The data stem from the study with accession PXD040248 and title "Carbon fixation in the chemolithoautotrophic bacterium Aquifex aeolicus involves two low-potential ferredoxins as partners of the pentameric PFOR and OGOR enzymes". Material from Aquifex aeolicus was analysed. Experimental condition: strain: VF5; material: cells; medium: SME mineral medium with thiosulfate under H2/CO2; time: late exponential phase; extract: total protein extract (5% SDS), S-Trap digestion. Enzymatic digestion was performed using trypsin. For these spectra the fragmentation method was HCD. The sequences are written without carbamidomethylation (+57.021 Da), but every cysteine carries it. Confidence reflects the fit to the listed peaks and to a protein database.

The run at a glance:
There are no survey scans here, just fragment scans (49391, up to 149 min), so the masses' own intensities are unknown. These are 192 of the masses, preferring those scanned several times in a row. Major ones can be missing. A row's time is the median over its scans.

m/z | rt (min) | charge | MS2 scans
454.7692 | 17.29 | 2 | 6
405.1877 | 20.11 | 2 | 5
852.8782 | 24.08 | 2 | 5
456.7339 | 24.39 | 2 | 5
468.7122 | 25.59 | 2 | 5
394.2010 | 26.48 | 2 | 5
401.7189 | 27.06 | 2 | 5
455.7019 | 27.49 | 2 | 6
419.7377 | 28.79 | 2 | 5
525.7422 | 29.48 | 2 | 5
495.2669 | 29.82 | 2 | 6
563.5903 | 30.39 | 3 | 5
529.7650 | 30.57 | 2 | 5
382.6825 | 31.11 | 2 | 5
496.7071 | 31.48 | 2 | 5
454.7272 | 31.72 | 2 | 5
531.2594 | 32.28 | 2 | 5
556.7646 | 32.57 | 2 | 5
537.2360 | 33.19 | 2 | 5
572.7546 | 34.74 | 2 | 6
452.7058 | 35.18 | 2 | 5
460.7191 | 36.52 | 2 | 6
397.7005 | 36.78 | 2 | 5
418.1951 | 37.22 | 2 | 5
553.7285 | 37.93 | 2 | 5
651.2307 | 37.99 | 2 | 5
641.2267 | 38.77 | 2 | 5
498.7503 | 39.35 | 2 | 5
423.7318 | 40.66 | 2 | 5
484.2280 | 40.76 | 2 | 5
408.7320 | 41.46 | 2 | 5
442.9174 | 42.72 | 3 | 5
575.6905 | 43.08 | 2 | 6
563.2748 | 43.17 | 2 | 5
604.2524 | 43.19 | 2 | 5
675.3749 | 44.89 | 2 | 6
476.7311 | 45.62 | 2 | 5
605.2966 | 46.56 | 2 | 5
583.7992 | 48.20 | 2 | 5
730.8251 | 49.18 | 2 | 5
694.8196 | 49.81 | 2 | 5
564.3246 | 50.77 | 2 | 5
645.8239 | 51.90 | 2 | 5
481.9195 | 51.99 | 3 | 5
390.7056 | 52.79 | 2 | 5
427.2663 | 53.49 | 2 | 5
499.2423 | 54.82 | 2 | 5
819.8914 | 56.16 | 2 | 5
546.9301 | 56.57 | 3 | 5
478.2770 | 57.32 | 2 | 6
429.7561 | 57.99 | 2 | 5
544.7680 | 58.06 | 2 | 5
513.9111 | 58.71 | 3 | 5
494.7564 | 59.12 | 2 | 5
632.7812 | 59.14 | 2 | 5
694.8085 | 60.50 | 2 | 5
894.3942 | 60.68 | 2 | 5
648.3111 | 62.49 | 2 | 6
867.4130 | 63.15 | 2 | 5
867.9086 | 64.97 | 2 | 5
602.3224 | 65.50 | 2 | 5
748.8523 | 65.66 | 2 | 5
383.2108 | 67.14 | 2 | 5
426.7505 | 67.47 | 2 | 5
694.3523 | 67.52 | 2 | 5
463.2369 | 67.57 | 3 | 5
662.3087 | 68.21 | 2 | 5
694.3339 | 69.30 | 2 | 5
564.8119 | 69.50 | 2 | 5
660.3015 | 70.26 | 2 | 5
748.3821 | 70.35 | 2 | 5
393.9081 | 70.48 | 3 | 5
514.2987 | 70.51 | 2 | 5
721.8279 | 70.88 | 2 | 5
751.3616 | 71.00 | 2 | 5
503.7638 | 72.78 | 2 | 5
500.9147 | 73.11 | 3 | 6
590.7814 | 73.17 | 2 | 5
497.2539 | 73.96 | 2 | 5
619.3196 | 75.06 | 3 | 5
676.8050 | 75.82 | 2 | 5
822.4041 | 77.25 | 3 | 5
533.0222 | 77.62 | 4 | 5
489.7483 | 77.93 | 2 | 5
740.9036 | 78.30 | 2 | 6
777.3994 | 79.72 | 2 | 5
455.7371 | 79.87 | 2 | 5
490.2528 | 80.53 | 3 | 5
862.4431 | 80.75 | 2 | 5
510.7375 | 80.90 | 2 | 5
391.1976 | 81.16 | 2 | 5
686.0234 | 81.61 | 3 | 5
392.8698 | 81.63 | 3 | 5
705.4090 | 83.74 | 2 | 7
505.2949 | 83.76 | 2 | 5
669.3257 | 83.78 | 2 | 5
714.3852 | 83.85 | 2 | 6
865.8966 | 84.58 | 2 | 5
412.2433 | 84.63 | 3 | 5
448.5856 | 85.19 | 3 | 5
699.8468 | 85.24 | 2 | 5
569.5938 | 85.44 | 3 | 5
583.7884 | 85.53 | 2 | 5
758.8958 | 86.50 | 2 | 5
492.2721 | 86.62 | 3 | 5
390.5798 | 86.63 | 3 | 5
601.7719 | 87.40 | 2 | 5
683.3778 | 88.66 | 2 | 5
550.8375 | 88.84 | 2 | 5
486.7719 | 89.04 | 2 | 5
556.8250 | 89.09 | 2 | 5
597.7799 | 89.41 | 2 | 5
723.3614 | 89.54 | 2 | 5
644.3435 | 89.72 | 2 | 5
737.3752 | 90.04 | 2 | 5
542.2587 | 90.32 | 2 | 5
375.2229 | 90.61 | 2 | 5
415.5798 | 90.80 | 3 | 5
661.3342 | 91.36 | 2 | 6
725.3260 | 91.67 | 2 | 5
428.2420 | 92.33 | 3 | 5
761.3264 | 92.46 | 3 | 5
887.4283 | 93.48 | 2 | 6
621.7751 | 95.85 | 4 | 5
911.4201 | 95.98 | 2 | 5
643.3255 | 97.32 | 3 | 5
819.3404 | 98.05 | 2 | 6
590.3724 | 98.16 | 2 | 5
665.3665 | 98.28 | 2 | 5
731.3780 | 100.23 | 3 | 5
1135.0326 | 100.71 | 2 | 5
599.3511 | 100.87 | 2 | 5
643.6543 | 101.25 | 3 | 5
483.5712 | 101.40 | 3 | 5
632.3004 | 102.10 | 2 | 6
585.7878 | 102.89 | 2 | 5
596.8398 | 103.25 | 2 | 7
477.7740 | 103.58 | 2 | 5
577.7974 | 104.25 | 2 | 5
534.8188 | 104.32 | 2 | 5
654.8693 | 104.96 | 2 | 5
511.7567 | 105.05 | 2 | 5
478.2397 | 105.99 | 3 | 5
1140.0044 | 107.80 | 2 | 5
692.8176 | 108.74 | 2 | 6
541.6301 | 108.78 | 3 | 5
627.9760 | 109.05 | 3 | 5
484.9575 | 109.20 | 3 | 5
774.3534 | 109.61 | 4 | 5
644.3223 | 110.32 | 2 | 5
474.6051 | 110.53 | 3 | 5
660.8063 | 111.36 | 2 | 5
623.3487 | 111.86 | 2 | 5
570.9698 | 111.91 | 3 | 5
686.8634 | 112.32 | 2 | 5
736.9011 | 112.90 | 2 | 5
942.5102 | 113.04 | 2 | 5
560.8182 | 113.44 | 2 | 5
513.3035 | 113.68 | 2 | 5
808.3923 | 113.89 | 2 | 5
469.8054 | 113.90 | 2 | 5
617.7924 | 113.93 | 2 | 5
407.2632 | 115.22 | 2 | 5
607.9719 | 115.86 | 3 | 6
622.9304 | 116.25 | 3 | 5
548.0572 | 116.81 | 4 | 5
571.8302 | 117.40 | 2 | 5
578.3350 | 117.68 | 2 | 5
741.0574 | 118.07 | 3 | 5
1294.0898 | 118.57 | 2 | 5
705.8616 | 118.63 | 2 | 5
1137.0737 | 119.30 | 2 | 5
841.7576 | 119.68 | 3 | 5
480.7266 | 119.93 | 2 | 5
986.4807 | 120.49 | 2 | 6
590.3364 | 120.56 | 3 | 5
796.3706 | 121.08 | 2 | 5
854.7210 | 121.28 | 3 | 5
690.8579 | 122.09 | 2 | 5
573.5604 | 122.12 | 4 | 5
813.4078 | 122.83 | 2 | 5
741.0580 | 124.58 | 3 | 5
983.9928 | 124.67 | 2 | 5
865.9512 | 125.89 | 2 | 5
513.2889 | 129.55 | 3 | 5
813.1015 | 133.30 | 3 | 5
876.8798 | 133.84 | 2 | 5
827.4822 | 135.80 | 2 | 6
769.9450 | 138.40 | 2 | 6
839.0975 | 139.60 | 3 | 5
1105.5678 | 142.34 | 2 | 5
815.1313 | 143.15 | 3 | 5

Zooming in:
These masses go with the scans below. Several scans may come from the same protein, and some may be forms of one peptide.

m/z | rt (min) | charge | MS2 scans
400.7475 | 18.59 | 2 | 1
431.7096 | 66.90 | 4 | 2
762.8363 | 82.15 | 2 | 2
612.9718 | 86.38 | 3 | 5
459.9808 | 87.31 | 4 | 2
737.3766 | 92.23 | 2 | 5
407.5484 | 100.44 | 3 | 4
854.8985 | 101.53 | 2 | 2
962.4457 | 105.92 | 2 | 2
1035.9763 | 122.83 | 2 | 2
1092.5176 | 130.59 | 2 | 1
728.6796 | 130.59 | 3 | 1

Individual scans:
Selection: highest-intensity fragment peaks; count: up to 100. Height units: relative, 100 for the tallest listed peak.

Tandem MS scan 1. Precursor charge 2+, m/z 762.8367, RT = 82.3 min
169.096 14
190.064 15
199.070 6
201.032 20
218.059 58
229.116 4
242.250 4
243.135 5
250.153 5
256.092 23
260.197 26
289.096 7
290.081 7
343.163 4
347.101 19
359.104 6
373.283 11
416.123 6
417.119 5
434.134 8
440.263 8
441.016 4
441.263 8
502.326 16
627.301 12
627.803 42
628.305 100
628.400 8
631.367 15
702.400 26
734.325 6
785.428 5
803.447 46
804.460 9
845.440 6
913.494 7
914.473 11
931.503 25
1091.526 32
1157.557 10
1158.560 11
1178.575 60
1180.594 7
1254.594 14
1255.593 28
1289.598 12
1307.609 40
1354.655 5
Matched peaks: 260.20 is y2 +LK, 373.28 is y3 +L, 502.33 is y4 +E, 631.37 is y5 +E, 702.40 is y6 +A, 803.45 is y7 +T, 931.50 is y8 +Q, 1091.53 is y9 +C, 1178.58 is y10 +S, 1307.61 is y11 +E, 734.33 is y12 2+ +C, 218.06 is b2 +GC, 347.10 is b3 +E, 434.13 is b4 +S, 785.43 is y7-H2O, 913.49 is y8-H2O, 914.47 is y8-NH3, 1289.60 is y11-H2O, 416.12 is b4-H2O, 190.06 is a2, 243.14 is internal EL, 289.10 is internal CQ, 290.08 is internal CE
Matches:
* GCESCQTAEELLK (99%)

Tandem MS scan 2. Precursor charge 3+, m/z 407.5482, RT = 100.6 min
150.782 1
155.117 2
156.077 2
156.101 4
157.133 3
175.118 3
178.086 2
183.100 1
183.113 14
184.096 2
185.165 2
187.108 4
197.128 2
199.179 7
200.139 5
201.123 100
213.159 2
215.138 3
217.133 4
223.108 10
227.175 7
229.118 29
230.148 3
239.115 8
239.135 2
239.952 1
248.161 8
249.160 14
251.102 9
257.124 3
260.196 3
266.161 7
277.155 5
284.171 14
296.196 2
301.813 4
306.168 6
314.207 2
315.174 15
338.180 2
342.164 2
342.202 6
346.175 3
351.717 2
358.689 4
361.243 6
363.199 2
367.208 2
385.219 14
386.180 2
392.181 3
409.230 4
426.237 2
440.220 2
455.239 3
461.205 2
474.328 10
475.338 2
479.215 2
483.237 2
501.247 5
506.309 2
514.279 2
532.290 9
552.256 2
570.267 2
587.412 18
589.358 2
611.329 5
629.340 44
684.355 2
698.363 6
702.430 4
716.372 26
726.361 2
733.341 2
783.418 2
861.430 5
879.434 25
Matched peaks: 284.17 is y2 +HK, 385.22 is y3 +T, 532.29 is y4 +F, 629.34 is y5 +P, 315.17 is y5 2+, 716.37 is y6 +S, 358.69 is y6 2+, 879.43 is y7 +Y, 440.22 is y7 2+, 229.12 is b2 +LD, 342.20 is b3 +I, 266.16 is y2-H2O, 367.21 is y3-H2O, 514.28 is y4-H2O, 611.33 is y5-H2O, 306.17 is y5-H2O 2+, 698.36 is y6-H2O, 861.43 is y7-H2O, 201.12 is a2, 314.21 is a3, 223.11 is internal YS-CO, 239.12 is internal TH, 249.16 is internal IY-CO, 251.10 is internal YS, 277.16 is internal IY, 346.18 is internal PFT, 386.18 is internal FTH, 392.18 is internal DIY, 479.22 is internal DIYS, 483.24 is internal PFTH
Matches:
* LDIYSPFTHK (99%)

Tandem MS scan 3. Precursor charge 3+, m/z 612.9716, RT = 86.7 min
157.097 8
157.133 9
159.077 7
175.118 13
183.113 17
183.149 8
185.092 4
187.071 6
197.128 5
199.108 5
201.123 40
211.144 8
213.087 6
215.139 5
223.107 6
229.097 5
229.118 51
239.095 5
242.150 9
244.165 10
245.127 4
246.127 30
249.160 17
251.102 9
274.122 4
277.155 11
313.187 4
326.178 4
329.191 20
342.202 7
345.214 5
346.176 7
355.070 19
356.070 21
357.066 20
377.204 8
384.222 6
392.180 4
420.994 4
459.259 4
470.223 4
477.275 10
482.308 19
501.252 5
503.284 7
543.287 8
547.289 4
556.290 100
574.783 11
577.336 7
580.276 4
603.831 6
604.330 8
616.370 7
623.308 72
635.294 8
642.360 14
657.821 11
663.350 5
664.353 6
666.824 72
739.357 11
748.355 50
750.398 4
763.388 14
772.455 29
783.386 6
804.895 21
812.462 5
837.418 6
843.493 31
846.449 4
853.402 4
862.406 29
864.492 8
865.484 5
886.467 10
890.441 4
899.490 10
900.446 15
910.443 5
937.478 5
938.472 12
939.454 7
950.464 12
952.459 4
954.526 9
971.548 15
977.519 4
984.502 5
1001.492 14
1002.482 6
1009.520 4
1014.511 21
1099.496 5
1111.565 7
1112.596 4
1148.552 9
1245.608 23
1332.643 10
Against scan 2, this peptide measures about 616.27 Da heavier. Recurring here: that scan's b2 and b3. Shifted by that mass, divided by the ion's charge: scan 2's y2 to 900.45 (y7 here), y3 to 1001.49 (y8 here), y4 to 1148.55 (y9 here), y5 to 1245.61 (y10 here), y5 2+ to 623.31 (y10 2+ here).
Matched peaks: 377.20 is y3 +TEK, 635.29 is y5 +EE, 763.39 is y6 +K, 900.45 is y7 +H, 1001.49 is y8 +T, 501.25 is y8 2+, 1148.55 is y9 +F, 574.78 is y9 2+, 1245.61 is y10 +P, 623.31 is y10 2+, 1332.64 is y11 +S, 666.82 is y11 2+, 748.36 is y12 2+ +Y, 804.90 is y13 2+ +I, 862.41 is y14 2+ +D, 229.12 is b2 +LD, 342.20 is b3 +I, 937.48 is b8, 739.36 is y12-H2O 2+, 853.40 is y14-H2O 2+, 657.82 is b11-NH3 2+, 201.12 is a2, 346.18 is internal PFT, 392.18 is internal DIY
Matches:
* LDIYSPFTHKEETEK (99%)

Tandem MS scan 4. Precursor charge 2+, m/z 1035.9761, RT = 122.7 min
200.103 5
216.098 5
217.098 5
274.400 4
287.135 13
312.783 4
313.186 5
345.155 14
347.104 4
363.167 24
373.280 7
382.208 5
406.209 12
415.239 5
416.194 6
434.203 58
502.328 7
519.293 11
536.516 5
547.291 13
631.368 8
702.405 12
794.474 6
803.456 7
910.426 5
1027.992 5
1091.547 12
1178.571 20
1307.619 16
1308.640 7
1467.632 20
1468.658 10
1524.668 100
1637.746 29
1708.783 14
Against scan 1, the neutral mass is about 546.28 Da heavier. Recurring here: that scan's y3, y4, y5, y6, y7, y9, y10 and y11.
Matched peaks: 373.28 is y3 +LLK, 502.33 is y4 +E, 631.37 is y5 +E, 702.41 is y6 +A, 803.46 is y7 +T, 1091.55 is y9 +CQ, 1178.57 is y10 +S, 1307.62 is y11 +E, 1467.63 is y12 +C, 1524.67 is y13 +G, 1637.75 is y14 +I, 1708.78 is y15 +A, 363.17 is b3 +FSQ, 434.20 is b4 +A, 547.29 is b5 +I, 910.43 is y16-NH3 2+, 217.10 is b2-H2O, 345.16 is b3-H2O, 416.19 is b4-H2O, 406.21 is a4, 519.29 is a5, 200.10 is internal QA, 216.10 is internal SQ, 287.14 is internal SQA, 313.19 is internal QAI, 347.10 is internal GCE
Matches:
* FSQAIGCESCQTAEELLK (99%)

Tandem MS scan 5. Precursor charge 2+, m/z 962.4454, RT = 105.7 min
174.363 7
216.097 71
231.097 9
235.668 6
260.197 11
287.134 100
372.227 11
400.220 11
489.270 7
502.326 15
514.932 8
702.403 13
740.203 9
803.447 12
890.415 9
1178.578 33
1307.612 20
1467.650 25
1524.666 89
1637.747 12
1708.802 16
Relative to scan 4, the neutral mass is about 147.06 Da lighter. Recurring here: that scan's y6, y7, y10, y11, y12, y13, y14 and y15. Shifted by that mass: that scan's b4 to 287.13 (b3 here), b5 to 400.22 (b4 here).
Matched peaks: 260.20 is y2 +LK, 502.33 is y4 +EL, 702.40 is y6 +AE, 803.45 is y7 +T, 1178.58 is y10 +SCQ, 1307.61 is y11 +E, 1467.65 is y12 +C, 1524.67 is y13 +G, 1637.75 is y14 +I, 1708.80 is y15 +A, 216.10 is b2 +SQ, 287.13 is b3 +A, 400.22 is b4 +I, 372.23 is a4
Matches:
* SQAIGCESCQTAEELLK (99%)

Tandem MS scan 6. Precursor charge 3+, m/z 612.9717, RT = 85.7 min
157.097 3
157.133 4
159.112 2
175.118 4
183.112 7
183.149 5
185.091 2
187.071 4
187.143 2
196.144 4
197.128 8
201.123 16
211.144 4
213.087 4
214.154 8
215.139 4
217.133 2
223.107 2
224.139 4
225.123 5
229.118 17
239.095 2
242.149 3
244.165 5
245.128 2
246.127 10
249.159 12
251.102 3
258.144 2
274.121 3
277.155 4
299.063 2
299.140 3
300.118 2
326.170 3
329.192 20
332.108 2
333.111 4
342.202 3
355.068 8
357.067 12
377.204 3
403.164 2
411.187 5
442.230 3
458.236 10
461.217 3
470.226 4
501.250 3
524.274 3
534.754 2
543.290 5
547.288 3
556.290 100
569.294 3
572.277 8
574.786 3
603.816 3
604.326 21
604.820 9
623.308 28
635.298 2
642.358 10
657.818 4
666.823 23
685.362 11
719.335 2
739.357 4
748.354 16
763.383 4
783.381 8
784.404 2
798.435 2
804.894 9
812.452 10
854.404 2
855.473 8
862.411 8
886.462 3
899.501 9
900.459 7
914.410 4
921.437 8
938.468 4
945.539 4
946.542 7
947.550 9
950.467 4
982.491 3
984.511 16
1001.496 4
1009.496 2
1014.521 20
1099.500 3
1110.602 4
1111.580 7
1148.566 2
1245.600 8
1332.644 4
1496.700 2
The same precursor as scan 3. Recurring here: scan 3's y9 2+, y10, y10 2+, y11, y11 2+, y12 2+, y13 2+ and y14 2+.
Matched peaks: 377.20 is y3 +TEK, 635.30 is y5 +EE, 763.38 is y6 +K, 900.46 is y7 +H, 1001.50 is y8 +T, 501.25 is y8 2+, 1148.57 is y9 +F, 574.79 is y9 2+, 1245.60 is y10 +P, 623.31 is y10 2+, 1332.64 is y11 +S, 666.82 is y11 2+, 748.35 is y12 2+ +Y, 804.89 is y13 2+ +I, 862.41 is y14 2+ +D, 229.12 is b2 +LD, 342.20 is b3 +I, 258.14 is y2-H2O, 739.36 is y12-H2O 2+, 657.82 is b11-NH3 2+, 201.12 is a2
Matches:
* LDIYSPFTHKEETEK (99%)
Probably mixed in: QIEGLLNPGER [z=2] - 175.12 is y1, 242.15 is b2, 458.24 is y4, 572.28 is y5, 685.36 is y6, 855.47 is y8, 984.51 is y9

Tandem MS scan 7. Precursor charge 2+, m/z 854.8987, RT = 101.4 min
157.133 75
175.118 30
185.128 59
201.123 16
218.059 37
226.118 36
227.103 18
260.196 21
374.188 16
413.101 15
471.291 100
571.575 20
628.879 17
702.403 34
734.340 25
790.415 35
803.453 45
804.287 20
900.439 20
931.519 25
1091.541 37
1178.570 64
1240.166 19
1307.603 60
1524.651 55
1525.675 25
Compared with scan 1, this peptide measures about 184.12 Da heavier. Recurring here: scan 1's y2, y6, y7, y8, y9, y10, y11 and y12 2+.
Matched peaks: 260.20 is y2 +LK, 702.40 is y6, 803.45 is y7 +T, 931.52 is y8 +Q, 1091.54 is y9 +C, 1178.57 is y10 +S, 1307.60 is y11 +E, 734.34 is y12 2+ +C, 1524.65 is y13 +G, 185.13 is b2 +AI, 157.13 is a2, 218.06 is internal GC
Matches:
* AIGCESCQTAEELLK (99%)

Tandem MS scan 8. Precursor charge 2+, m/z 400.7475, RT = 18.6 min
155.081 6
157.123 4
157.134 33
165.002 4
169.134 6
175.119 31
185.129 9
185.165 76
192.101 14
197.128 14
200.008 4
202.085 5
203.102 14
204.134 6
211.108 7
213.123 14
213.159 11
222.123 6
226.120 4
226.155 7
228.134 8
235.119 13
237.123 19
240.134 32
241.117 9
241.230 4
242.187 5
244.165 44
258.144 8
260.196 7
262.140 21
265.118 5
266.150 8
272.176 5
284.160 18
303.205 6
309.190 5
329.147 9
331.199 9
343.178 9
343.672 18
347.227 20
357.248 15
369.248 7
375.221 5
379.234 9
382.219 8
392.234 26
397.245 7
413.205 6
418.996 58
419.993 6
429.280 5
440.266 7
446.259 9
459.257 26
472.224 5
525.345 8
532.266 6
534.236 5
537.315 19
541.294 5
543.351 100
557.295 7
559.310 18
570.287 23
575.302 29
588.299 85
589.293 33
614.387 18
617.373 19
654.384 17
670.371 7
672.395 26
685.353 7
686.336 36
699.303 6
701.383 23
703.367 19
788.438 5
Matched peaks: 260.20 is y2 +IK, 347.23 is y3 +S, 543.35 is y5 +PV, 272.18 is y5 2+, 672.40 is y6 +E, 258.14 is b2 +KE, 541.29 is b5 +PVS, 654.38 is b6 +I, 242.19 is y2-H2O, 525.35 is y5-H2O, 240.13 is b2-H2O, 241.12 is b2-NH3, 392.23 is prec-NH3 2+, 266.15 is internal PVS-H2O, 284.16 is internal PVS, 397.25 is internal PVSI, 413.21 is internal EPVS
Matches:
* KEPVSIK (90%)

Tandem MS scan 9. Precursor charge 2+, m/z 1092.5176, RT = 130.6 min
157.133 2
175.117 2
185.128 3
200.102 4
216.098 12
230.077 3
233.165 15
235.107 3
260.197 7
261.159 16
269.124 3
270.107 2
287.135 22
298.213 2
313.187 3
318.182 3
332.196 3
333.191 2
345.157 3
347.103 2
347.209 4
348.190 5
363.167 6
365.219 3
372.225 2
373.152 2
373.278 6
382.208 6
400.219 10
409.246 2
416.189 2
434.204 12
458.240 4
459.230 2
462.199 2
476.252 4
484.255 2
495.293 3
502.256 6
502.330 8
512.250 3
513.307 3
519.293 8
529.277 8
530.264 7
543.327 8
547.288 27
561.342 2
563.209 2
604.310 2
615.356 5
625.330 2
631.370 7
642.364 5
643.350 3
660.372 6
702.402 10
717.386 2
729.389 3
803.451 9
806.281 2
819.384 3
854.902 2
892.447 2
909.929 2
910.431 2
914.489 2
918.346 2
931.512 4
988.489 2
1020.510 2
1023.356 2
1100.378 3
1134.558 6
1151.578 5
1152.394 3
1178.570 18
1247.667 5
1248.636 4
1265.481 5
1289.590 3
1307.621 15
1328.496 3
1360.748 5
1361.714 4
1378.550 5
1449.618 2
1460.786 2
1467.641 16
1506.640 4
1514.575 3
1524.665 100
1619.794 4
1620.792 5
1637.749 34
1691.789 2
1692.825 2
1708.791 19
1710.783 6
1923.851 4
Relative to scan 4, this peptide measures about 113.08 Da heavier. The peaks in common include that scan's y6, y7, y10, y11, y12, y13, y14 and y15. Moved by the same mass: that scan's b3 to 476.25 (b4 here), b4 to 547.29 (b5 here), b5 to 660.37 (b6 here).
Matched peaks: 260.20 is y2 +LK, 373.28 is y3 +L, 502.33 is y4 +E, 631.37 is y5 +E, 702.40 is y6 +A, 803.45 is y7 +T, 931.51 is y8 +Q, 1178.57 is y10 +SC, 1307.62 is y11 +E, 1467.64 is y12 +C, 1524.67 is y13 +G, 1637.75 is y14 +I, 819.38 is y14 2+, 1708.79 is y15 +A, 854.90 is y15 2+, 1923.85 is y17 +SQ, 261.16 is b2 +LF, 348.19 is b3 +S, 476.25 is b4 +Q, 547.29 is b5 +A, 660.37 is b6 +I, 717.39 is b7 +G, 914.49 is y8-NH3, 1289.59 is y11-H2O, 1449.62 is y12-H2O, 1506.64 is y13-H2O, 1691.79 is y15-NH3, 909.93 is y16-H2O 2+, 458.24 is b4-H2O, 459.23 is b4-NH3, 529.28 is b5-H2O, 530.26 is b5-NH3, 642.36 is b6-H2O, 643.35 is b6-NH3, 233.17 is a2, 519.29 is a5, 157.13 is internal AI-CO, 185.13 is internal AI, 200.10 is internal QA, 216.10 is internal SQ, 235.11 is internal FS, 269.12 is internal SQA-H2O, 287.14 is internal SQA, 313.19 is internal QAI, 345.16 is internal FSQ-H2O, 347.10 is internal GCE, 363.17 is internal FSQ, 400.22 is internal SQAI, 434.20 is internal FSQA, 910.43 is y16-H2O 2+ isotope
Matches:
* LFSQAIGCESCQTAEELLK (99%)
Probably mixed in: FDDNACVLLNQYGEPLGTR [z=2] - 175.12 is y1, 333.19 is y3, 543.33 is y5, 563.21 is b5, 729.39 is y7, 892.45 is y8, 1020.51 is y9, 1134.56 is y10

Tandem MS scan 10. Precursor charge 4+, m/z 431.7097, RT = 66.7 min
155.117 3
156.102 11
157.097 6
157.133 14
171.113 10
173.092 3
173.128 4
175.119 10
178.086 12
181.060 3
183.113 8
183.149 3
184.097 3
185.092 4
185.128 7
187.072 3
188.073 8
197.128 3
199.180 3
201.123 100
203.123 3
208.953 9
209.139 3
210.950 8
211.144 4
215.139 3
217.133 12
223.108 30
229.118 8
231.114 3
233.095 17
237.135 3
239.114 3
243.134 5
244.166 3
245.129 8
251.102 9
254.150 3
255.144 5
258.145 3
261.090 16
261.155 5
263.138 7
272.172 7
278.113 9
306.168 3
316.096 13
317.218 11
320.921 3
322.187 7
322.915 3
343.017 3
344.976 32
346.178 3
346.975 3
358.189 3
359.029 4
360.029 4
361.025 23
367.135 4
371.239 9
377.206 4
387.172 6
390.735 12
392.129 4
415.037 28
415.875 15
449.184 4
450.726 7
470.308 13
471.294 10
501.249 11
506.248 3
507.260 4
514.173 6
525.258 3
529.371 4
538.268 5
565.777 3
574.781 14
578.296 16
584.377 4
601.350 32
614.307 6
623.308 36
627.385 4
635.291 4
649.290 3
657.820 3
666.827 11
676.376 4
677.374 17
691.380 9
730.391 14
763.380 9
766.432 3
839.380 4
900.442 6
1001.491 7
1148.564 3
Compared with scan 3, the neutral mass is about 113.08 Da lighter. Recurring here: that scan's y6, y7, y8, y8 2+, y9, y9 2+, y10 2+ and y11 2+. Moved by the same mass: that scan's b3 to 229.12 (b2 here).
Matched peaks: 377.21 is y3 +TEK, 506.25 is y4 +E, 635.29 is y5 +E, 763.38 is y6 +K, 900.44 is y7 +H, 450.73 is y7 2+, 1001.49 is y8 +T, 501.25 is y8 2+, 1148.56 is y9 +F, 574.78 is y9 2+, 623.31 is y10 2+ +P, 415.88 is y10 3+, 666.83 is y11 2+ +S, 229.12 is b2 +DI, 258.15 is y2-H2O, 565.78 is y9-H2O 2+, 614.31 is y10-H2O 2+, 657.82 is y11-H2O 2+, 201.12 is a2, 346.18 is internal PFT
Matches:
* DIYSPFTHKEETEK (99%)

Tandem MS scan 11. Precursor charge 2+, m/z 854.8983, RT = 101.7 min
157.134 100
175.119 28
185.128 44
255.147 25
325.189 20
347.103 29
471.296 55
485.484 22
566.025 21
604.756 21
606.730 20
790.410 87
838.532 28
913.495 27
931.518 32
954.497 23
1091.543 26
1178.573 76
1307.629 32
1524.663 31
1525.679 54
The same precursor as scan 7 and at about the same time. The peaks in common include scan 7's b2, y8, y9, y10, y11 and y13.
Matched peaks: 931.52 is y8, 1091.54 is y9 +C, 1178.57 is y10 +S, 1307.63 is y11 +E, 1524.66 is y13 +GC, 185.13 is b2 +AI, 913.50 is y8-H2O, 157.13 is a2, 347.10 is internal GCE, 1525.68 is y13 isotope
Matches:
* AIGCESCQTAEELLK (90%)

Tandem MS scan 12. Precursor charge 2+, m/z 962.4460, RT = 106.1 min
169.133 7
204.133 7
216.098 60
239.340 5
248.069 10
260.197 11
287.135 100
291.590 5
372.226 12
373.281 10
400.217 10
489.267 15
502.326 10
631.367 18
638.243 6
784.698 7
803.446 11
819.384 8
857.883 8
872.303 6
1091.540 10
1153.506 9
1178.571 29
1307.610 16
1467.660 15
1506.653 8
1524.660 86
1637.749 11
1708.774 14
The same precursor as scan 5 and at about the same time. Recurring here: scan 5's y4, y7, y10, y11, y12, y13, y14 and y15.
Matched peaks: 260.20 is y2 +LK, 373.28 is y3 +L, 502.33 is y4 +E, 631.37 is y5 +E, 803.45 is y7 +TA, 1091.54 is y9 +CQ, 1178.57 is y10 +S, 1307.61 is y11 +E, 1467.66 is y12 +C, 1524.66 is y13 +G, 1637.75 is y14 +I, 819.38 is y14 2+, 1708.77 is y15 +A, 216.10 is b2 +SQ, 287.14 is b3 +A, 400.22 is b4 +I, 1506.65 is y13-H2O, 372.23 is a4, 248.07 is internal SC
Matches:
* SQAIGCESCQTAEELLK (99%)

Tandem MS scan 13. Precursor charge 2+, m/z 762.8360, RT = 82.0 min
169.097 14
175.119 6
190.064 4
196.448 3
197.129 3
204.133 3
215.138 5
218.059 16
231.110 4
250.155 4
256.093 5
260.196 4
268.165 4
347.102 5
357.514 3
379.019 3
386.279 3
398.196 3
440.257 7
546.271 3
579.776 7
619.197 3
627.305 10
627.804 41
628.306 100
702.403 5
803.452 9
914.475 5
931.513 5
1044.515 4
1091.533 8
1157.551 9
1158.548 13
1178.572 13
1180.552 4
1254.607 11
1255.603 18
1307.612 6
The same precursor as scan 1 and at about the same time. The peaks in common include scan 1's b3, y2, y6, y7, y8, y9, y10 and y11.
Matched peaks: 260.20 is y2 +LK, 702.40 is y6, 803.45 is y7 +T, 931.51 is y8 +Q, 1091.53 is y9 +C, 546.27 is y9 2+, 1178.57 is y10 +S, 1307.61 is y11 +E, 218.06 is b2 +GC, 347.10 is b3 +E, 914.48 is y8-NH3, 190.06 is a2
Matches:
* GCESCQTAEELLK (99%)

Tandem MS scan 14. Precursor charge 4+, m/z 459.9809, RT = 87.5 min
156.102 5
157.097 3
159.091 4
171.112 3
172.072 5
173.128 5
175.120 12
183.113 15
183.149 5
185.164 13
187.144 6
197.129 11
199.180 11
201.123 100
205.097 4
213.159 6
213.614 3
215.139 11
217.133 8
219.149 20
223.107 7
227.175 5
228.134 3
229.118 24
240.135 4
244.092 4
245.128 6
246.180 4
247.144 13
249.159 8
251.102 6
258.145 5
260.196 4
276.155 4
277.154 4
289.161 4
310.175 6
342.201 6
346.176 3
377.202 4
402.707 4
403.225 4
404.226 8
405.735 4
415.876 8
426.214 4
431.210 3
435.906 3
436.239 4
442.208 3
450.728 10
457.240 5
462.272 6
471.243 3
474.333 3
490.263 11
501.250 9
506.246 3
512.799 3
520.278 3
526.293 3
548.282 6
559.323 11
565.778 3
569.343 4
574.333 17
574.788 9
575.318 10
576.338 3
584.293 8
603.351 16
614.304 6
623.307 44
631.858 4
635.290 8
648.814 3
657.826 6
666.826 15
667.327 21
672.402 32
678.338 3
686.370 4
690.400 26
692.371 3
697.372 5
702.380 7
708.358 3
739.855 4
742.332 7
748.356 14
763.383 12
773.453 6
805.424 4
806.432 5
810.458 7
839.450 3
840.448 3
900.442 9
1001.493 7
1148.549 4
Same neutral mass as scan 6, in a different charge state, but 2 min later. The peaks in common include scan 6's y7, y8, y8 2+, y9, y9 2+, y10 2+, y11 2+ and y12 2+.
Matched peaks: 276.16 is y2 +EK, 377.20 is y3 +T, 506.25 is y4 +E, 635.29 is y5 +E, 763.38 is y6 +K, 900.44 is y7 +H, 450.73 is y7 2+, 1001.49 is y8 +T, 501.25 is y8 2+, 1148.55 is y9 +F, 574.79 is y9 2+, 623.31 is y10 2+ +P, 415.88 is y10 3+, 666.83 is y11 2+ +S, 748.36 is y12 2+ +Y, 229.12 is b2 +LD, 342.20 is b3 +I, 258.15 is y2-H2O, 442.21 is y7-NH3 2+, 565.78 is y9-H2O 2+, 614.30 is y10-H2O 2+, 739.86 is y12-NH3 2+, 657.83 is b11-NH3 2+, 201.12 is a2, 346.18 is internal PFT, 667.33 is y11 2+ isotope
Matches:
* LDIYSPFTHKEETEK (99%)

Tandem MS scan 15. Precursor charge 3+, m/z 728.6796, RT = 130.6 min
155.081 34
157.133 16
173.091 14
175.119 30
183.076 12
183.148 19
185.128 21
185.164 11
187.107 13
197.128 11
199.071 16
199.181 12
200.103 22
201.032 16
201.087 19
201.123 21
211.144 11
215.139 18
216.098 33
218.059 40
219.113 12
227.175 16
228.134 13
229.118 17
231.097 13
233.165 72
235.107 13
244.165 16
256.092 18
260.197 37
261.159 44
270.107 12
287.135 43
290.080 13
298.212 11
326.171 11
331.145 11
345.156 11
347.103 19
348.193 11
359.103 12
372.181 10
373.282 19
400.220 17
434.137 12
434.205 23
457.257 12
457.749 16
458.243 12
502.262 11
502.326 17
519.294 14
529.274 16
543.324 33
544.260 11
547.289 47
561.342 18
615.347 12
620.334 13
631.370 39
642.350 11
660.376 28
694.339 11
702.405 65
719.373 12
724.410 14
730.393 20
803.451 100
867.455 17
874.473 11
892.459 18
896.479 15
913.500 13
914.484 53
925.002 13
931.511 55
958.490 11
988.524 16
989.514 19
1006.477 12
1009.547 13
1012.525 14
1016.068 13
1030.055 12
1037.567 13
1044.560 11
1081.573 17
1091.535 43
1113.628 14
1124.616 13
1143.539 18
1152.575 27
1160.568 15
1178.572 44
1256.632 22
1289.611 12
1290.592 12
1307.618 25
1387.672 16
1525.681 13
The same neutral mass as scan 9, in a different charge state and at about the same time. Shared peaks include that scan's y3, y4, y5, y6, y7, y8, y10 and y11.
Matched peaks: 260.20 is y2 +LK, 373.28 is y3 +L, 502.33 is y4 +E, 631.37 is y5 +E, 702.41 is y6 +A, 803.45 is y7 +T, 931.51 is y8 +Q, 1091.54 is y9 +C, 1178.57 is y10 +S, 1307.62 is y11 +E, 261.16 is b2 +LF, 348.19 is b3 +S, 547.29 is b5 +QA, 660.38 is b6 +I, 1006.48 is b9 +GCE, 913.50 is y8-H2O, 914.48 is y8-NH3, 457.26 is y8-H2O 2+, 457.75 is y8-NH3 2+, 1160.57 is y10-H2O, 1289.61 is y11-H2O, 1290.59 is y11-NH3, 458.24 is b4-H2O, 529.27 is b5-H2O, 233.17 is a2, 519.29 is a5, 155.08 is internal TA-H2O, 157.13 is internal AI-CO, 173.09 is internal TA, 183.08 is internal AE-H2O, 185.13 is internal AI, 199.18 is internal LL-CO, 200.10 is internal QA, 201.09 is internal AE, 216.10 is internal SQ, 218.06 is internal GC, 227.18 is internal LL, 235.11 is internal FS, 287.14 is internal SQA, 290.08 is internal CE, 331.15 is internal IGC, 347.10 is internal GCE, 400.22 is internal SQAI, 434.14 is internal GCES, 434.21 is internal FSQA
Matches:
* LFSQAIGCESCQTAEELLK (99%)

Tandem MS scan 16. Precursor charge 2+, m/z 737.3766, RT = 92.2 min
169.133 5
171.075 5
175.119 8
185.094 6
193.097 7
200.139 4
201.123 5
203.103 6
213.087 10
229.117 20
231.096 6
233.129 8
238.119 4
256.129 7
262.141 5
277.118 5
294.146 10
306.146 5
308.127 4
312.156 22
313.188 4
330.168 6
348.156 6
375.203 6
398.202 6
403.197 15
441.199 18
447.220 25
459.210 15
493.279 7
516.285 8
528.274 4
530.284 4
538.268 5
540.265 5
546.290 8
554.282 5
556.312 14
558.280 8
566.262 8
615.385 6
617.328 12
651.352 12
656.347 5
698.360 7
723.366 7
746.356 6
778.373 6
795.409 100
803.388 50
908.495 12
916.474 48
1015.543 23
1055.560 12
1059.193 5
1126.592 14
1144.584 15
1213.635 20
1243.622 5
Matched peaks: 262.14 is y2 +DK, 447.22 is y4 +GQ, 546.29 is y5 +V, 617.33 is y6 +A, 746.36 is y7 +E, 803.39 is y8 +G, 916.47 is y9 +I, 1015.54 is y10 +V, 1144.58 is y11 +E, 231.10 is b2 +ET, 330.17 is b3 +V, 459.21 is b4 +E, 558.28 is b5 +V, 528.27 is y5-H2O, 1126.59 is y11-H2O, 213.09 is b2-H2O, 312.16 is b3-H2O, 441.20 is b4-H2O, 540.27 is b5-H2O, 203.10 is a2, 530.28 is a5, 201.12 is internal TV, 229.12 is internal VE
Matches:
* ETVEVIGEAVGQDK (99%)

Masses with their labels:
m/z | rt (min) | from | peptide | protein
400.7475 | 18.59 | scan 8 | KEPVSIK | gua
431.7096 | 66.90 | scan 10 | DIYSPFTHKEETEK | gua
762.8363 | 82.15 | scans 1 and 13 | GCESCQTAEELLK | gua
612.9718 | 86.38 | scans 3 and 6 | LDIYSPFTHKEETEK | gua
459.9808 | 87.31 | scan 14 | LDIYSPFTHKEETEK | gua
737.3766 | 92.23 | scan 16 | ETVEVIGEAVGQDK | gua
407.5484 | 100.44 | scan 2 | LDIYSPFTHK | gua
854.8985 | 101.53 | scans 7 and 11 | AIGCESCQTAEELLK | gua
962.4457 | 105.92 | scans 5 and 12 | SQAIGCESCQTAEELLK | gua
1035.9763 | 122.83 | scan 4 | FSQAIGCESCQTAEELLK | gua
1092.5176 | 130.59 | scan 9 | LFSQAIGCESCQTAEELLK | gua
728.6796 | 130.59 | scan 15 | LFSQAIGCESCQTAEELLK | gua

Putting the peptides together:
- Scans 1, 2, 3, 4, 5, 6, 7, 8, 9, 10, 11, 12, 13, 14, 15 and 16: 10 peptides of Glutaredoxin-like protein (gua, O66753). These scans cover residues 20-59 and 62-76 of its 229 residues.